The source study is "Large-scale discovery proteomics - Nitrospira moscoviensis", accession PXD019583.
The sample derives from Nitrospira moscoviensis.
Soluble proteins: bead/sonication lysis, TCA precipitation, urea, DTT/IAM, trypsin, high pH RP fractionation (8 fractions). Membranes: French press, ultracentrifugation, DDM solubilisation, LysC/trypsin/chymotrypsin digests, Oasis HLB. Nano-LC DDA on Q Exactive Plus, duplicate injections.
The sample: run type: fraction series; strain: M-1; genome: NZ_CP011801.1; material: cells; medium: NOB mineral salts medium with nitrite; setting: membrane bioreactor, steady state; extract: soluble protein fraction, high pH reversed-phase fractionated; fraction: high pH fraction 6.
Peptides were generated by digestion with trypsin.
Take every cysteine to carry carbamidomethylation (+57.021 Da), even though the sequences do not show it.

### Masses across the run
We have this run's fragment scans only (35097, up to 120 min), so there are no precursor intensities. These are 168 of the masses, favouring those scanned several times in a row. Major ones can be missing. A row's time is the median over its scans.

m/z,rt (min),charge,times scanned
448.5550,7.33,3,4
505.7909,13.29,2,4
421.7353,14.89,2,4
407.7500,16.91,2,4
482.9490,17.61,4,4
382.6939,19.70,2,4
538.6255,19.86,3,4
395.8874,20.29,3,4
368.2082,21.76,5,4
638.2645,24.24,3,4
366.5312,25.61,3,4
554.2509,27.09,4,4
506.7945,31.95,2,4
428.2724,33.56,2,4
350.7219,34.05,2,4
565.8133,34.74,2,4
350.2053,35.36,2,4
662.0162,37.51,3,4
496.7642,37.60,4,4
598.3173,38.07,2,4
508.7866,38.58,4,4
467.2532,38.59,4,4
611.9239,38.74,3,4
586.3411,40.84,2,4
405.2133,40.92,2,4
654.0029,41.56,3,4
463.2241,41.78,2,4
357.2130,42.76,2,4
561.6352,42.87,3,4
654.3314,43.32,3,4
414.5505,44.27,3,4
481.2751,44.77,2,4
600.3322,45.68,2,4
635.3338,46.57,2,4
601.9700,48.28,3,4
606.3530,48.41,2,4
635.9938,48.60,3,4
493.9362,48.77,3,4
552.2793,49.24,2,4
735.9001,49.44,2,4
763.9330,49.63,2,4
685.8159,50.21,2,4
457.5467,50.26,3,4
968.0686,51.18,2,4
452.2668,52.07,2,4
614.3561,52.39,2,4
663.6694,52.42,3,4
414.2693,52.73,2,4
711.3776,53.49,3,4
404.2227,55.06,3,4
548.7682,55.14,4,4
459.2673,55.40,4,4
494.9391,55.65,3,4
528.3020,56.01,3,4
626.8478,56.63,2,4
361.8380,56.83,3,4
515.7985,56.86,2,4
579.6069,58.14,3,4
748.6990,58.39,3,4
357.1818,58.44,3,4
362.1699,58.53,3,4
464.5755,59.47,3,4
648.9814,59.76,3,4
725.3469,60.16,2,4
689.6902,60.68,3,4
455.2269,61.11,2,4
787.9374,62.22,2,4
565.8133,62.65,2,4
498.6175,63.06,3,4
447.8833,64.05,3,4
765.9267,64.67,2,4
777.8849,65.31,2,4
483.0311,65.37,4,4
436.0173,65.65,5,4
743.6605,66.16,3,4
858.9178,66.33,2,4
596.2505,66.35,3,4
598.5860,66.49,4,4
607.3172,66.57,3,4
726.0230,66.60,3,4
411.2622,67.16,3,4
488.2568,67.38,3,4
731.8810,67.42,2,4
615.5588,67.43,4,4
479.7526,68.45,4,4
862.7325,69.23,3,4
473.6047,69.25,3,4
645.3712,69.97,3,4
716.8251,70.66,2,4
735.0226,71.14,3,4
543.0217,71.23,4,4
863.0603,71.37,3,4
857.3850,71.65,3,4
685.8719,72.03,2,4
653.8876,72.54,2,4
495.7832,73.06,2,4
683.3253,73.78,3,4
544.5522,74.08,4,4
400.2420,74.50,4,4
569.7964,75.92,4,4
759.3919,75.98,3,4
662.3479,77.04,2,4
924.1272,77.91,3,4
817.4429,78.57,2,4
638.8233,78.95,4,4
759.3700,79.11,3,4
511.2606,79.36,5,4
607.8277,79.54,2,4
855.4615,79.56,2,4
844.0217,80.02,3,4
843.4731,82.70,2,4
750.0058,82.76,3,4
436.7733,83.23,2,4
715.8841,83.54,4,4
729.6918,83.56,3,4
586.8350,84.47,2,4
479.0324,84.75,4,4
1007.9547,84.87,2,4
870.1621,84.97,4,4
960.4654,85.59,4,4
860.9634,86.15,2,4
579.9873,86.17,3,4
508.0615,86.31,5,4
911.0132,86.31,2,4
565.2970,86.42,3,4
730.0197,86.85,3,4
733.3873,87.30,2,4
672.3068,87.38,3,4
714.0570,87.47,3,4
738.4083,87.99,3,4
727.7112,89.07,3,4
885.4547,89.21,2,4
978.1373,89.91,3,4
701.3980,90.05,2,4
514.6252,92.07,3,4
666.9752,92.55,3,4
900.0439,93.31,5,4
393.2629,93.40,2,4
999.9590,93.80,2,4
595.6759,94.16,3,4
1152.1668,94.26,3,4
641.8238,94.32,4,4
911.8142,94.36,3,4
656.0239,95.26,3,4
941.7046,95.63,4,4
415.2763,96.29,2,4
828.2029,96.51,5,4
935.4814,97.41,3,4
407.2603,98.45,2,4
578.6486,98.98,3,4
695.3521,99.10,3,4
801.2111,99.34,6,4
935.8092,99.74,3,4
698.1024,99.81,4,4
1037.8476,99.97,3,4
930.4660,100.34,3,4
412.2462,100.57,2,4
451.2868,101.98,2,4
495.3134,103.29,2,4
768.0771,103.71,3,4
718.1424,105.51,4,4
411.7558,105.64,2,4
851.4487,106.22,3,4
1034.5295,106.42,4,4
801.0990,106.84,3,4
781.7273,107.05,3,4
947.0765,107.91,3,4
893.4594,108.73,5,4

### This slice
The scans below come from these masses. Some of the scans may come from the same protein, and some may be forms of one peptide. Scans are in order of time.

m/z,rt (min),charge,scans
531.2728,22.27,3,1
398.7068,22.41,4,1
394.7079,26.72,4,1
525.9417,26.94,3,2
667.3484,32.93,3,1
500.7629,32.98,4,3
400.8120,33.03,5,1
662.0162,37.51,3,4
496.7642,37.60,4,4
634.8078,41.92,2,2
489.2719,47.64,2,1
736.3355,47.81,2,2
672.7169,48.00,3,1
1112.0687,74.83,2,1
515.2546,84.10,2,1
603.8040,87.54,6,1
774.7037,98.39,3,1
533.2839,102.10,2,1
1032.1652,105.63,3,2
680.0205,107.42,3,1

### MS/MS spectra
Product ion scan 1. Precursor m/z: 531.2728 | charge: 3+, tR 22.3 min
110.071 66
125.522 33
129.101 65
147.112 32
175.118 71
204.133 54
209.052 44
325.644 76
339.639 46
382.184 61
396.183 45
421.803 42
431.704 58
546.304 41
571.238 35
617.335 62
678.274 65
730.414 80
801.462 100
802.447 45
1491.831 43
What it could be: {"M[Oxidation]QHAGHIALAVNSAR": "90%"}
From: histidine kinase (NITMOv2_1112, A0A0K2G9B4)
Assignments: 110.071 is immonium H, 175.118 is y1, 339.639 is b6²⁺, 396.183 is b7²⁺, 431.704 is b8²⁺, 546.304 is y5, 617.335 is y6, 678.274 is b6, 730.414 is y7, 801.462 is y8

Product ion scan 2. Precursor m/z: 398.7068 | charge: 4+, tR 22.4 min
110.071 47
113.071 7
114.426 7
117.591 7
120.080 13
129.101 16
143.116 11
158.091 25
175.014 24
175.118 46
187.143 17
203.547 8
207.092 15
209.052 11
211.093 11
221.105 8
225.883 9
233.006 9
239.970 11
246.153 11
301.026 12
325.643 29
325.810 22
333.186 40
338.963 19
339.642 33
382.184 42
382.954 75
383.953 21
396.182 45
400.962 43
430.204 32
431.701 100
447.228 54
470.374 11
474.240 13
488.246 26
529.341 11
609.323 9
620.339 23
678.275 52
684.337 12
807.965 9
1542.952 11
Same neutral mass as scan 1, at another charge and at about the same time. Recurring here: scan 1's b6, b6²⁺, b7²⁺, b8²⁺ and y1.
What it could be: {"M[Oxidation]QHAGHIALAVNSAR": "99%"}
From: histidine kinase (NITMOv2_1112, A0A0K2G9B4)
Assignments: 110.071 is immonium H, 158.091 is y1-NH3, 175.118 is y1, 246.153 is y2, 333.186 is y3, 339.642 is b6²⁺, 396.182 is b7²⁺, 430.204 is y4-NH3, 431.701 is b8²⁺, 447.228 is y4, 488.246 is b9²⁺, 678.275 is b6

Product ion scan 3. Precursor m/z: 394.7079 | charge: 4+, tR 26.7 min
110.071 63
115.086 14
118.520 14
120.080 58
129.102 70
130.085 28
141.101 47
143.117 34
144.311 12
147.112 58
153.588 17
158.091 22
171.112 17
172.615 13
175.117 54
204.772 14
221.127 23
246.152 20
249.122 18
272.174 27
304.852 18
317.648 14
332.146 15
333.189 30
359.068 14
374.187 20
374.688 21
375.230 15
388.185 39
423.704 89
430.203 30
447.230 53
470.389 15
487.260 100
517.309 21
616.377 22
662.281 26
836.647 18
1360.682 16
Against scan 1, the neutral mass is about 15.99 Da lighter. Shared peaks include scan 1's y1. Moved by the same mass, divided by the ion's charge: that scan's b6 to 662.281, b7²⁺ to 388.185, b8²⁺ to 423.704.
What it could be: {"MQHAGHIALAVNSAR": "99%"}
From: histidine kinase (NITMOv2_1112, A0A0K2G9B4)
Assignments: 110.071 is immonium H, 158.091 is y1-NH3, 175.117 is y1, 246.152 is y2, 333.189 is y3, 388.185 is b7²⁺, 423.704 is b8²⁺, 430.203 is y4-NH3, 447.230 is y4, 662.281 is b6

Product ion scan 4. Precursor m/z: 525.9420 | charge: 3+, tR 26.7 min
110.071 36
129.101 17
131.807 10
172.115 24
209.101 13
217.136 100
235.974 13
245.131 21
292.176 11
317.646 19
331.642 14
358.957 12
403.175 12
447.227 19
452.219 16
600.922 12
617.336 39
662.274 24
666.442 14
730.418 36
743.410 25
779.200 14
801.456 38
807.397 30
Relative to scan 1, this peptide measures about 15.99 Da lighter. The peaks in common include scan 1's y6, y7 and y8. Shifted by that mass, divided by the ion's charge: that scan's b6 to 662.274, b6²⁺ to 331.642.
What it could be: {"MQHAGHIALAVNSAR": "90%"}
From: histidine kinase (NITMOv2_1112, A0A0K2G9B4)
Assignments: 110.071 is immonium H, 331.642 is b6²⁺, 447.227 is y4, 617.336 is y6, 662.274 is b6, 730.418 is y7, 801.456 is y8

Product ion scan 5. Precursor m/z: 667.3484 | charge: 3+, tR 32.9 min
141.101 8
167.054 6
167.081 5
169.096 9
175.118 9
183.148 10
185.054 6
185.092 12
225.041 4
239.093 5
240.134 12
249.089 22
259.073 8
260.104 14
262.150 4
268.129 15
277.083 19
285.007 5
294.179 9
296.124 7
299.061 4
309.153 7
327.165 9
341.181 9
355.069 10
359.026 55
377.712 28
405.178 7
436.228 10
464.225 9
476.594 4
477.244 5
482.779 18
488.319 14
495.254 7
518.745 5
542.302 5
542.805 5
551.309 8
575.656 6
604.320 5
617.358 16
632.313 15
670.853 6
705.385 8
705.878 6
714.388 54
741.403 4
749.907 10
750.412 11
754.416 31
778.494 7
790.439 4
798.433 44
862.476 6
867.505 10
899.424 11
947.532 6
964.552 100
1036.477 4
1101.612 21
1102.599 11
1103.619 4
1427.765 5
What it could be: {"M[Oxidation]EKPAPTQHPIHELLSR": "99%"}
From: Nitroreductase (NITMOv2_0027, A0A0K2G684)
Assignments: 141.101 is PA-CO internal, 169.096 is PA internal, 175.118 is y1, 249.089 is a2, 259.073 is b2-H2O, 262.150 is y2, 277.083 is b2, 309.153 is PTQ-H2O internal, 327.165 is PTQ internal, 341.181 is b3-CH4SO, 377.712 is y6²⁺, 405.178 is b3, 464.225 is PTQH internal, 477.244 is PIHE internal, 482.779 is y8²⁺, 488.319 is y4, 495.254 is PAPTQ internal, 518.745 is b9²⁺, 542.302 is y9-H2O²⁺, 542.805 is y9-H2O²⁺+i, 551.309 is y9²⁺, 617.358 is y5, 632.313 is PAPTQH internal, 705.385 is y12-H2O²⁺, 705.878 is y12-NH3²⁺, 714.388 is y12²⁺, 749.907 is y13²⁺, 750.412 is y13²⁺+i, 754.416 is y6, 798.433 is y14²⁺, 862.476 is y15²⁺, 867.505 is y7, 899.424 is b8, 947.532 is y8-NH3, 964.552 is y8, 1036.477 is b9, 1101.612 is y9, 1427.765 is y12

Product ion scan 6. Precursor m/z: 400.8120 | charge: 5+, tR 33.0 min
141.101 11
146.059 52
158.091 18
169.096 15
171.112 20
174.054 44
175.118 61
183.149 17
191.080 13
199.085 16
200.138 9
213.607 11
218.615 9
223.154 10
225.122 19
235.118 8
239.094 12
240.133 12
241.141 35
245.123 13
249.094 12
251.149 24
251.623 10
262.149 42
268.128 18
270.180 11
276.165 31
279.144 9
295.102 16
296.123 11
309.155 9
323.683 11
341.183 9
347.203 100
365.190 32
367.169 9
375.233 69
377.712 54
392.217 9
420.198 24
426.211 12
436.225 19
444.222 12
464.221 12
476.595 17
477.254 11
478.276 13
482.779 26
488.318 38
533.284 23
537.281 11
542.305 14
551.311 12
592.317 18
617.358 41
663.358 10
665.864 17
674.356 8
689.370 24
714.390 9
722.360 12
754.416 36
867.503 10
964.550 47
Same neutral mass as scan 5, in a different charge state and at about the same time. Recurring here: that scan's y5, y6, y6²⁺, y7, y8, y8²⁺, y9²⁺ and y12²⁺.
What it could be: {"M[Oxidation]EKPAPTQHPIHELLSR": "99%"}
From: Nitroreductase (NITMOv2_0027, A0A0K2G684)
Assignments: 158.091 is y1-NH3, 175.118 is y1, 245.123 is y2-NH3, 249.094 is a2, 251.623 is b4²⁺, 262.149 is y2, 341.183 is b3-CH4SO, 367.169 is TQH internal, 375.233 is y3, 377.712 is y6²⁺, 464.221 is PTQH internal, 476.595 is y12³⁺, 482.779 is y8²⁺, 488.318 is y4, 542.305 is y9-H2O²⁺, 551.311 is y9²⁺, 617.358 is y5, 665.864 is y11²⁺, 674.356 is PTQHPI internal, 714.390 is y12²⁺, 754.416 is y6, 867.503 is y7, 964.550 is y8

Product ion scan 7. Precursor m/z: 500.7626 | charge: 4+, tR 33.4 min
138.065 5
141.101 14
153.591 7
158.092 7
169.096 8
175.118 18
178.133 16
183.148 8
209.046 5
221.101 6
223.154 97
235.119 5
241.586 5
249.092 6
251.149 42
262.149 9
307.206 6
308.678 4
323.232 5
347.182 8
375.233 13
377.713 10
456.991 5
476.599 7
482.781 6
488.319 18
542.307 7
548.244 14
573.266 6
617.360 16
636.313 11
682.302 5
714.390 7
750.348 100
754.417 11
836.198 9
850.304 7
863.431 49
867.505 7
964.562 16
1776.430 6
The same neutral mass as scan 5, in a different charge state and at about the same time. The peaks in common include scan 5's y4, y5, y6, y6²⁺, y7, y8, y8²⁺ and y12²⁺.
What it could be: {"M[Oxidation]EKPAPTQHPIHELLSR": "99%"}
From: Nitroreductase (NITMOv2_0027, A0A0K2G684)
Assignments: 158.092 is y1-NH3, 175.118 is y1, 249.092 is a2, 262.149 is y2, 375.233 is y3, 377.713 is y6²⁺, 476.599 is y12³⁺, 482.781 is y8²⁺, 488.319 is y4, 542.307 is y9-H2O²⁺, 573.266 is b5, 617.360 is y5, 714.390 is y12²⁺, 754.417 is y6, 867.505 is y7, 964.562 is y8

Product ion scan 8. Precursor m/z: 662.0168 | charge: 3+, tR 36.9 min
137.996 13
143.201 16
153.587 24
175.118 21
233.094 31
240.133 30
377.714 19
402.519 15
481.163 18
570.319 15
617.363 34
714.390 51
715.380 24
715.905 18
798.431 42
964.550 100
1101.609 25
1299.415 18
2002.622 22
Against scan 7, the neutral mass is about 15.99 Da lighter. The peaks in common include that scan's y1, y5, y6²⁺, y8 and y12²⁺.
What it could be: {"MEKPAPTQHPIHELLSR": "90%"}
From: Nitroreductase (NITMOv2_0027, A0A0K2G684)
Assignments: 175.118 is y1, 233.094 is a2, 377.714 is y6²⁺, 617.363 is y5, 714.390 is y12²⁺, 798.431 is y14²⁺, 964.550 is y8, 1101.609 is y9

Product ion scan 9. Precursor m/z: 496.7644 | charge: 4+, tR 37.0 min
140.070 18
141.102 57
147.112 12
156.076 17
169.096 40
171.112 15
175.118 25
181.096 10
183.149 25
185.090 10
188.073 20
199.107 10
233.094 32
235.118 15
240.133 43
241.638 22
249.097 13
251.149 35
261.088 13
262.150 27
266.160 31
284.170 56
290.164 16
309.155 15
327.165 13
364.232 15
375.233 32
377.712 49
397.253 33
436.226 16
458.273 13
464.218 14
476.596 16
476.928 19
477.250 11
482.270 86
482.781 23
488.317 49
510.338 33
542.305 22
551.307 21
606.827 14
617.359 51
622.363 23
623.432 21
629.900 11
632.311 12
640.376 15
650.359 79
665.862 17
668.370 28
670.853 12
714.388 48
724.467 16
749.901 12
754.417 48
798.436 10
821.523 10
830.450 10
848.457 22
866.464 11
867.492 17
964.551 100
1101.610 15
The same neutral mass as scan 8, at another charge and at about the same time. Recurring here: that scan's y1, y5, y6²⁺, y8, y9, y12²⁺ and y14²⁺.
What it could be: {"MEKPAPTQHPIHELLSR": "99%"}
From: Nitroreductase (NITMOv2_0027, A0A0K2G684)
Assignments: 175.118 is y1, 233.094 is a2, 261.088 is b2, 262.150 is y2, 309.155 is PTQ-H2O internal, 327.165 is PTQ internal, 375.233 is y3, 377.712 is y6²⁺, 476.596 is y12³⁺, 476.928 is y12³⁺+i, 482.781 is y8²⁺, 488.317 is y4, 542.305 is y9-H2O²⁺, 551.307 is y9²⁺, 606.827 is y10-NH3²⁺, 617.359 is y5, 632.311 is PAPTQH internal, 665.862 is y11²⁺, 714.388 is y12²⁺, 749.901 is y13²⁺, 754.417 is y6, 798.436 is y14²⁺, 867.492 is y7, 964.551 is y8, 1101.610 is y9

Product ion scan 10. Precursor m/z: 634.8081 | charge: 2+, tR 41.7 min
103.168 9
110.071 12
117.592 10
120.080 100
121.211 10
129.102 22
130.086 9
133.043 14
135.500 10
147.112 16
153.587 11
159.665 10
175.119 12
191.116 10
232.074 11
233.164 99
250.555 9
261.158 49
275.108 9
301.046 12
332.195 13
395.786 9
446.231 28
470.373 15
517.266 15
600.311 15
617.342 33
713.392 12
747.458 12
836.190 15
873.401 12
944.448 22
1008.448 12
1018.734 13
What it could be: {"LFACLM[Oxidation]AGNQK": "99%"}
From: Nitroreductase (NITMOv2_0027, A0A0K2G684)
Assignments: 120.080 is immonium F, 129.102 is y1-H2O, 130.086 is y1-NH3, 133.043 is immonium C(cam), 147.112 is y1, 232.074 is AC internal, 233.164 is a2, 261.158 is b2, 332.195 is b3, 446.231 is y4, 517.266 is y5, 713.392 is y7-CH4SO, 944.448 is y9-CH4SO, 1008.448 is y9

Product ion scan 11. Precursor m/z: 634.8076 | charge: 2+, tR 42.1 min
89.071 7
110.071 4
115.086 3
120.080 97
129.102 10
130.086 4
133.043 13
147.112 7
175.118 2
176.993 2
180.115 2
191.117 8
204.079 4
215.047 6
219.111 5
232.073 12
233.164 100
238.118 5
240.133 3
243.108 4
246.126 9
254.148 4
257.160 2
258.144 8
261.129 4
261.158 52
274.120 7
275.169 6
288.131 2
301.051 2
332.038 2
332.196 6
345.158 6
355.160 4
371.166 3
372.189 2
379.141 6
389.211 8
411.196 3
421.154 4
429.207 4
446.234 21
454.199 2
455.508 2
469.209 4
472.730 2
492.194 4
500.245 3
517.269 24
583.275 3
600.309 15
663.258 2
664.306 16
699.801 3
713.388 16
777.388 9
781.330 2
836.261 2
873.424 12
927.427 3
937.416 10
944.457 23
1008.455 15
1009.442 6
The same precursor as scan 10 and at about the same time. Recurring here: scan 10's b2, b3, y1, y4, y5 and y9.
What it could be: {"LFACLM[Oxidation]AGNQK": "99%"}
From: Nitroreductase (NITMOv2_0027, A0A0K2G684)
Assignments: 120.080 is immonium F, 129.102 is y1-H2O, 130.086 is y1-NH3, 133.043 is immonium C(cam), 147.112 is y1, 191.117 is FA-CO internal, 204.079 is AC-CO internal, 219.111 is FA internal, 232.073 is AC internal, 233.164 is a2, 243.108 is NQ internal, 246.126 is CL-CO internal, 257.160 is y2-H2O, 258.144 is y2-NH3, 261.158 is b2, 274.120 is CL internal, 275.169 is y2, 332.196 is b3, 345.158 is ACL internal, 371.166 is AGNQ internal, 372.189 is y3-NH3, 379.141 is FAC internal, 389.211 is y3, 421.154 is CLM[Oxidation] internal, 429.207 is y4-NH3, 446.234 is y4, 469.209 is y8²⁺, 492.194 is ACLM[Oxidation] internal, 500.245 is y5-NH3, 517.269 is y5, 600.309 is y6-CH4SO, 664.306 is y6, 713.388 is y7-CH4SO, 777.388 is y7, 873.424 is y8-CH4SO, 937.416 is y8, 944.457 is y9-CH4SO, 1008.455 is y9

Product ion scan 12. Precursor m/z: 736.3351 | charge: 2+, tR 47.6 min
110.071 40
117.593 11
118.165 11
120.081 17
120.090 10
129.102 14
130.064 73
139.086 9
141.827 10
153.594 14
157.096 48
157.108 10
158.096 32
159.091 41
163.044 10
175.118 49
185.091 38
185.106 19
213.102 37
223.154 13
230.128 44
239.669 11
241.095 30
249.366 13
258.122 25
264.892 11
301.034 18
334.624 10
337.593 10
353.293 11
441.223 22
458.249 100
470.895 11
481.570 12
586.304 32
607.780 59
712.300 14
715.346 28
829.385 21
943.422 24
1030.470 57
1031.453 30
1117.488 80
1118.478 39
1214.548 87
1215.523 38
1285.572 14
What it could be: {"WAPSSNNEQPWR": "99%"}
From: Nitroreductase (NITMOv2_0027, A0A0K2G684)
Assignments: 157.096 is PS-CO internal, 157.108 is y1-H2O, 158.096 is y1-NH3, 159.091 is immonium W, 175.118 is y1, 185.091 is PS internal, 230.128 is a2, 258.122 is b2, 441.223 is y3-NH3, 458.249 is y3, 586.304 is y4, 607.780 is y10²⁺, 715.346 is y5, 829.385 is y6, 943.422 is y7, 1030.470 is y8, 1117.488 is y9, 1214.548 is y10, 1285.572 is y11

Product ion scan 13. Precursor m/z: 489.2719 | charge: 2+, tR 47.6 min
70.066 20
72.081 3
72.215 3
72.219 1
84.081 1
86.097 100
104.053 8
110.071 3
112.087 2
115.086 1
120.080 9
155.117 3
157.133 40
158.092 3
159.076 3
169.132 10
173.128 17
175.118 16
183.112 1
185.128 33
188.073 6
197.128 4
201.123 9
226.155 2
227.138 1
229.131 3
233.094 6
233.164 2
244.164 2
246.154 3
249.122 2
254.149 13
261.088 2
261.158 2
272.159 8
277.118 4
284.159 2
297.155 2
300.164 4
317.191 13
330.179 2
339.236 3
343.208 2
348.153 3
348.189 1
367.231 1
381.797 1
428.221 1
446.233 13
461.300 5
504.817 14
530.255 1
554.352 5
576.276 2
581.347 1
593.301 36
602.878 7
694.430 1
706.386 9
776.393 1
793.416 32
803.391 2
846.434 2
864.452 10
What it could be: {"LASLFEAAR": "99%"}
From: Nitroreductase (NITMOv2_0027, A0A0K2G684)
Assignments: 86.097 is immonium L/I, 112.087 is immonium R-NH3, 120.080 is immonium F, 157.133 is a2, 158.092 is y1-NH3, 159.076 is AS internal, 173.128 is SL-CO internal, 175.118 is y1, 183.112 is SL-H2O internal, 185.128 is b2, 201.123 is SL internal, 229.131 is y2-NH3, 233.164 is LF-CO internal, 244.164 is a3, 246.154 is y2, 249.122 is FE-CO internal, 254.149 is b3-H2O, 261.158 is LF internal, 272.159 is b3, 277.118 is FE internal, 297.155 is y5²⁺, 300.164 is y3-NH3, 317.191 is y3, 330.179 is SLF-H2O internal, 348.153 is FEA internal, 348.189 is SLF internal, 367.231 is b4-H2O, 428.221 is y4-H2O, 446.233 is y4, 576.276 is y5-NH3, 593.301 is y5, 706.386 is y6, 776.393 is y7-NH3, 793.416 is y7, 864.452 is y8

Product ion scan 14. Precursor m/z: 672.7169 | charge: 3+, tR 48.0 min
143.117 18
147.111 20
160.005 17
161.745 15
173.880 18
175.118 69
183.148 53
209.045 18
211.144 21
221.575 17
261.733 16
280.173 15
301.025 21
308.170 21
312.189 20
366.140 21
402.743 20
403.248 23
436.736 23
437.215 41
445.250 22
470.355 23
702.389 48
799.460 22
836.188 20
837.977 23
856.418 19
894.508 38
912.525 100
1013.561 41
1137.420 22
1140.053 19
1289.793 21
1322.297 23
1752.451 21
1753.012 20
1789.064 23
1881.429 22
What it could be: {"VAHEIKNPLTPIQLSAQR selected as M+1": "90%"}
From: histidine kinase (NITMOv2_1112, A0A0K2G9B4)
Assignments: 143.117 is a2, 175.118 is y1, 183.148 is PL-CO internal, 211.144 is PL internal, 280.173 is a3, 308.170 is b3, 312.189 is PLT internal, 436.736 is b8-NH3²⁺, 437.215 is b4, 445.250 is b8²⁺, 702.389 is y6, 894.508 is y8-H2O, 912.525 is y8, 1013.561 is y9

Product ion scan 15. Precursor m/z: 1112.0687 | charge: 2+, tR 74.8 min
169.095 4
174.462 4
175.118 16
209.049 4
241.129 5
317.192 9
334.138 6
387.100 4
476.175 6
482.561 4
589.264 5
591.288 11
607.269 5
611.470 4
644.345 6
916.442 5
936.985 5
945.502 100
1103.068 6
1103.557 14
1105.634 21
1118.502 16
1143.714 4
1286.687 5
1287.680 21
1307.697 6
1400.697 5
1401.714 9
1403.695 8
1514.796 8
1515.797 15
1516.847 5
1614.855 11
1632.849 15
What it could be: {"AFDTRPVESDKLASLFEAAR": "90%"}
From: Nitroreductase (NITMOv2_0027, A0A0K2G684)
Assignments: 175.118 is y1, 317.192 is y3, 334.138 is b3, 591.288 is b5, 916.442 is b8, 936.985 is y17-NH3²⁺, 945.502 is y17²⁺, 1103.068 is p-H2O²⁺, 1103.557 is p-NH3²⁺, 1105.634 is y10, 1118.502 is b10, 1307.697 is y12, 1614.855 is y15-H2O, 1632.849 is y15

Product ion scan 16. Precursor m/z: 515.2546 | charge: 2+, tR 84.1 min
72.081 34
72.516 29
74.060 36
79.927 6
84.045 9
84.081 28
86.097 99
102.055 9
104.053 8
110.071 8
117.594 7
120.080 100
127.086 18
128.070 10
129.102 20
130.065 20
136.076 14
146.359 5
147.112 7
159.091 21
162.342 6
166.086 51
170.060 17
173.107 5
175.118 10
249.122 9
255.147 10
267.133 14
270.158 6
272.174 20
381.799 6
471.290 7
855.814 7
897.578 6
What it could be: no peptide assigned

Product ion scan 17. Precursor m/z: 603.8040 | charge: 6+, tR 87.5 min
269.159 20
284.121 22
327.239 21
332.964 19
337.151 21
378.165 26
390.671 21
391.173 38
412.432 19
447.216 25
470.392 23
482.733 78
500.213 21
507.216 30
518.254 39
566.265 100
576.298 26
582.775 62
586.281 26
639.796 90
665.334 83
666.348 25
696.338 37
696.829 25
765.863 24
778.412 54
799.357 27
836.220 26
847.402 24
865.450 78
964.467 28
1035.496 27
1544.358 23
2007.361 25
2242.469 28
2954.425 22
What it could be: {"HAYHDVGLAAENLVLQATALGLASHQM[Oxidation]AGYHVDK selected as M+1": "55%"}
From: Nitroreductase (NITMOv2_0027, A0A0K2G684), if the peptide is right
Assignments: 390.671 is b7²⁺, 391.173 is b7²⁺+i, 447.216 is b8²⁺, 482.733 is b9²⁺, 518.254 is b10²⁺, 582.775 is b11²⁺, 639.796 is b12²⁺, 696.338 is b13²⁺, 964.467 is b9, 1035.496 is b10

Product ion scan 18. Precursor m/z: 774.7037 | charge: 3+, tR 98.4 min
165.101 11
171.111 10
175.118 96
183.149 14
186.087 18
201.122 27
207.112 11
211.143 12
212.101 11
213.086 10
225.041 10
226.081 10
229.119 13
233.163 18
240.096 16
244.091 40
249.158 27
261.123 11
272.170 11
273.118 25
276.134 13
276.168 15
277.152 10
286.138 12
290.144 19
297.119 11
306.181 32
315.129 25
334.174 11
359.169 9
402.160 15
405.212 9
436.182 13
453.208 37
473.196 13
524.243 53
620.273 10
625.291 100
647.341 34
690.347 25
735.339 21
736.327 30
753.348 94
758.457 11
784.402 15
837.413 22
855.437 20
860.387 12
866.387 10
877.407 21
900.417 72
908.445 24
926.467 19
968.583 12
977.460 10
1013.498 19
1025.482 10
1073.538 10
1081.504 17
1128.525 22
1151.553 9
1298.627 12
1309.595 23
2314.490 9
What it could be: {"SANEAFKEFGLDLFQTAYDR": "99%"}
From: histidine kinase (NITMOv2_1112, A0A0K2G9B4)
Assignments: 171.111 is GL internal, 175.118 is y1, 186.087 is AN internal, 201.122 is LD-CO internal, 226.081 is NE-H2O internal, 229.119 is LD internal, 244.091 is NE internal, 273.118 is b3, 276.134 is FQ internal, 276.168 is FK internal, 286.138 is GLD internal, 290.144 is y2, 297.119 is ANE-H2O internal, 315.129 is ANE internal, 402.160 is b4, 405.212 is FKE internal, 436.182 is y3-NH3, 453.208 is y3, 473.196 is b5, 524.243 is y4, 625.291 is y5, 735.339 is y6-H2O, 736.327 is y6-NH3, 753.348 is y6, 877.407 is b8, 900.417 is y7, 1013.498 is y8, 1128.525 is y9, 1298.627 is y11, 1309.595 is b12

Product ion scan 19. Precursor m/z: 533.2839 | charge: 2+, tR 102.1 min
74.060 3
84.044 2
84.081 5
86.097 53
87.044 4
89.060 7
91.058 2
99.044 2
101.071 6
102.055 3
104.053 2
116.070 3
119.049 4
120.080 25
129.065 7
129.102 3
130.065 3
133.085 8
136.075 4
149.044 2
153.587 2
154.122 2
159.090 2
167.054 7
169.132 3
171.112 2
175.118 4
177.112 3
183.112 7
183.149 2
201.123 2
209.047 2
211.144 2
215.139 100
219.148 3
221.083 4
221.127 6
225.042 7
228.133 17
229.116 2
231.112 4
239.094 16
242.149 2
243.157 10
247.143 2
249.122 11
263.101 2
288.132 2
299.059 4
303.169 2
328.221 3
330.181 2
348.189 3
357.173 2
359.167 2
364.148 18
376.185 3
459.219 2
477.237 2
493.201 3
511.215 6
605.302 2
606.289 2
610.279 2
What it could be: unknown

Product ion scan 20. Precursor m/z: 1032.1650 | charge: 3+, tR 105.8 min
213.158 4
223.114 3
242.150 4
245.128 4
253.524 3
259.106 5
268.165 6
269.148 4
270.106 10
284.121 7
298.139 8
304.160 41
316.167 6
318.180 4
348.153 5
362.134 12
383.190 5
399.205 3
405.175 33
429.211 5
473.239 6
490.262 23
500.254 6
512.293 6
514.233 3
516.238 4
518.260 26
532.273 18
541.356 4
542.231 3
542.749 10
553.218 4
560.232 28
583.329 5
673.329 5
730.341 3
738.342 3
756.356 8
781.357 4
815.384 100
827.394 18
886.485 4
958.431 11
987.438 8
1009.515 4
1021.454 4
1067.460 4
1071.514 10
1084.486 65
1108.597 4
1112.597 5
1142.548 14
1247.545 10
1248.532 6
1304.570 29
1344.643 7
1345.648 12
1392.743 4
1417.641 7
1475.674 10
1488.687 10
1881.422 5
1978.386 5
What it could be: {"AEFGIPAEFDPVAM[Oxidation]IAIGYPGDPADLDER selected as M+2": "90%"}
From: Nitroreductase (NITMOv2_0027, A0A0K2G684)
Assignments: 242.150 is AIG internal, 268.165 is GIP internal, 270.106 is PGD internal, 284.121 is DPA internal, 298.139 is PAE internal, 304.160 is y2, 318.180 is FGI internal, 348.153 is b3, 383.190 is DPVA internal, 405.175 is b4, 490.262 is a5, 500.254 is b5-H2O, 518.260 is b5, 532.273 is y4, 542.749 is y10²⁺, 553.218 is PGDPAD internal, 560.232 is PAEFD internal, 815.384 is b8, 987.438 is y9, 1067.460 is y10-NH3, 1084.486 is y10, 1247.545 is y11, 1304.570 is y12, 1344.643 is b13, 1345.648 is b13+i, 1417.641 is y13, 1488.687 is y14

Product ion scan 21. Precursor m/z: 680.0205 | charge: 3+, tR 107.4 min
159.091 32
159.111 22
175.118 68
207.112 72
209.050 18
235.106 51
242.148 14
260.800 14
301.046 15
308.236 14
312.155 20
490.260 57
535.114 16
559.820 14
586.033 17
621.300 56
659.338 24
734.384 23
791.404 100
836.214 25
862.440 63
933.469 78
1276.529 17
What it could be: {"AYIETVVDTIAAGLMSIDR": "90%"}
From: histidine kinase (NITMOv2_1112, A0A0K2G9B4)
Assignments: 175.118 is y1, 207.112 is a2, 235.106 is b2, 242.148 is AGL internal, 490.260 is y4, 621.300 is y5, 659.338 is b6-H2O, 734.384 is y6, 791.404 is y7, 862.440 is y8, 933.469 is y9

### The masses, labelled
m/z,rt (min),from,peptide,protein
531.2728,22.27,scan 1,M[Oxidation]QHAGHIALAVNSAR,histidine kinase (A0A0K2G9B4)
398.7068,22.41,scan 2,M[Oxidation]QHAGHIALAVNSAR,histidine kinase (A0A0K2G9B4)
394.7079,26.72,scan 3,MQHAGHIALAVNSAR,histidine kinase (A0A0K2G9B4)
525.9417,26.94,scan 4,MQHAGHIALAVNSAR,histidine kinase (A0A0K2G9B4)
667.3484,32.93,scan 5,M[Oxidation]EKPAPTQHPIHELLSR,Nitroreductase (A0A0K2G684)
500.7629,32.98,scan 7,M[Oxidation]EKPAPTQHPIHELLSR,Nitroreductase (A0A0K2G684)
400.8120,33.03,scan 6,M[Oxidation]EKPAPTQHPIHELLSR,Nitroreductase (A0A0K2G684)
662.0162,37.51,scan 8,MEKPAPTQHPIHELLSR,Nitroreductase (A0A0K2G684)
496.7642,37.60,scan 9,MEKPAPTQHPIHELLSR,Nitroreductase (A0A0K2G684)
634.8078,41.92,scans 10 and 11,LFACLM[Oxidation]AGNQK,Nitroreductase (A0A0K2G684)
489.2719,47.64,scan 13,LASLFEAAR,Nitroreductase (A0A0K2G684)
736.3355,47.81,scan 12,WAPSSNNEQPWR,Nitroreductase (A0A0K2G684)
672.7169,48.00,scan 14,VAHEIKNPLTPIQLSAQR selected as M+1,histidine kinase (A0A0K2G9B4)
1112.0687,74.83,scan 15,AFDTRPVESDKLASLFEAAR,Nitroreductase (A0A0K2G684)
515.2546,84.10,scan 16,unlabelled,-
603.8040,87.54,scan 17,HAYHDVGLAAENLVLQATALGLASHQM[Oxidation]AGYHVDK selected as M+1 (uncertain),"Nitroreductase (A0A0K2G684), if the peptide is right"
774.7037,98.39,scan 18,SANEAFKEFGLDLFQTAYDR,histidine kinase (A0A0K2G9B4)
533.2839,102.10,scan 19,unlabelled,-
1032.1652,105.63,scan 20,AEFGIPAEFDPVAM[Oxidation]IAIGYPGDPADLDER selected as M+2,Nitroreductase (A0A0K2G684)
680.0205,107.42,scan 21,AYIETVVDTIAAGLMSIDR,histidine kinase (A0A0K2G9B4)

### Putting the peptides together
- Scans 1, 2, 3, 4, 14, 18 and 21: 4 peptides of histidine kinase (NITMOv2_1112, A0A0K2G9B4). These scans cover residues 173-187, 430-448, 474-493 and 560-577 of its 769 residues.
- Scans 5, 6, 7, 8, 9, 10, 11, 12, 13, 15 and 20: 6 peptides of Nitroreductase (NITMOv2_0027, A0A0K2G684). These scans cover residues 1-17, 23-54, 69-79 and 140-168 of its 197 residues. Scan 17 may belong here too.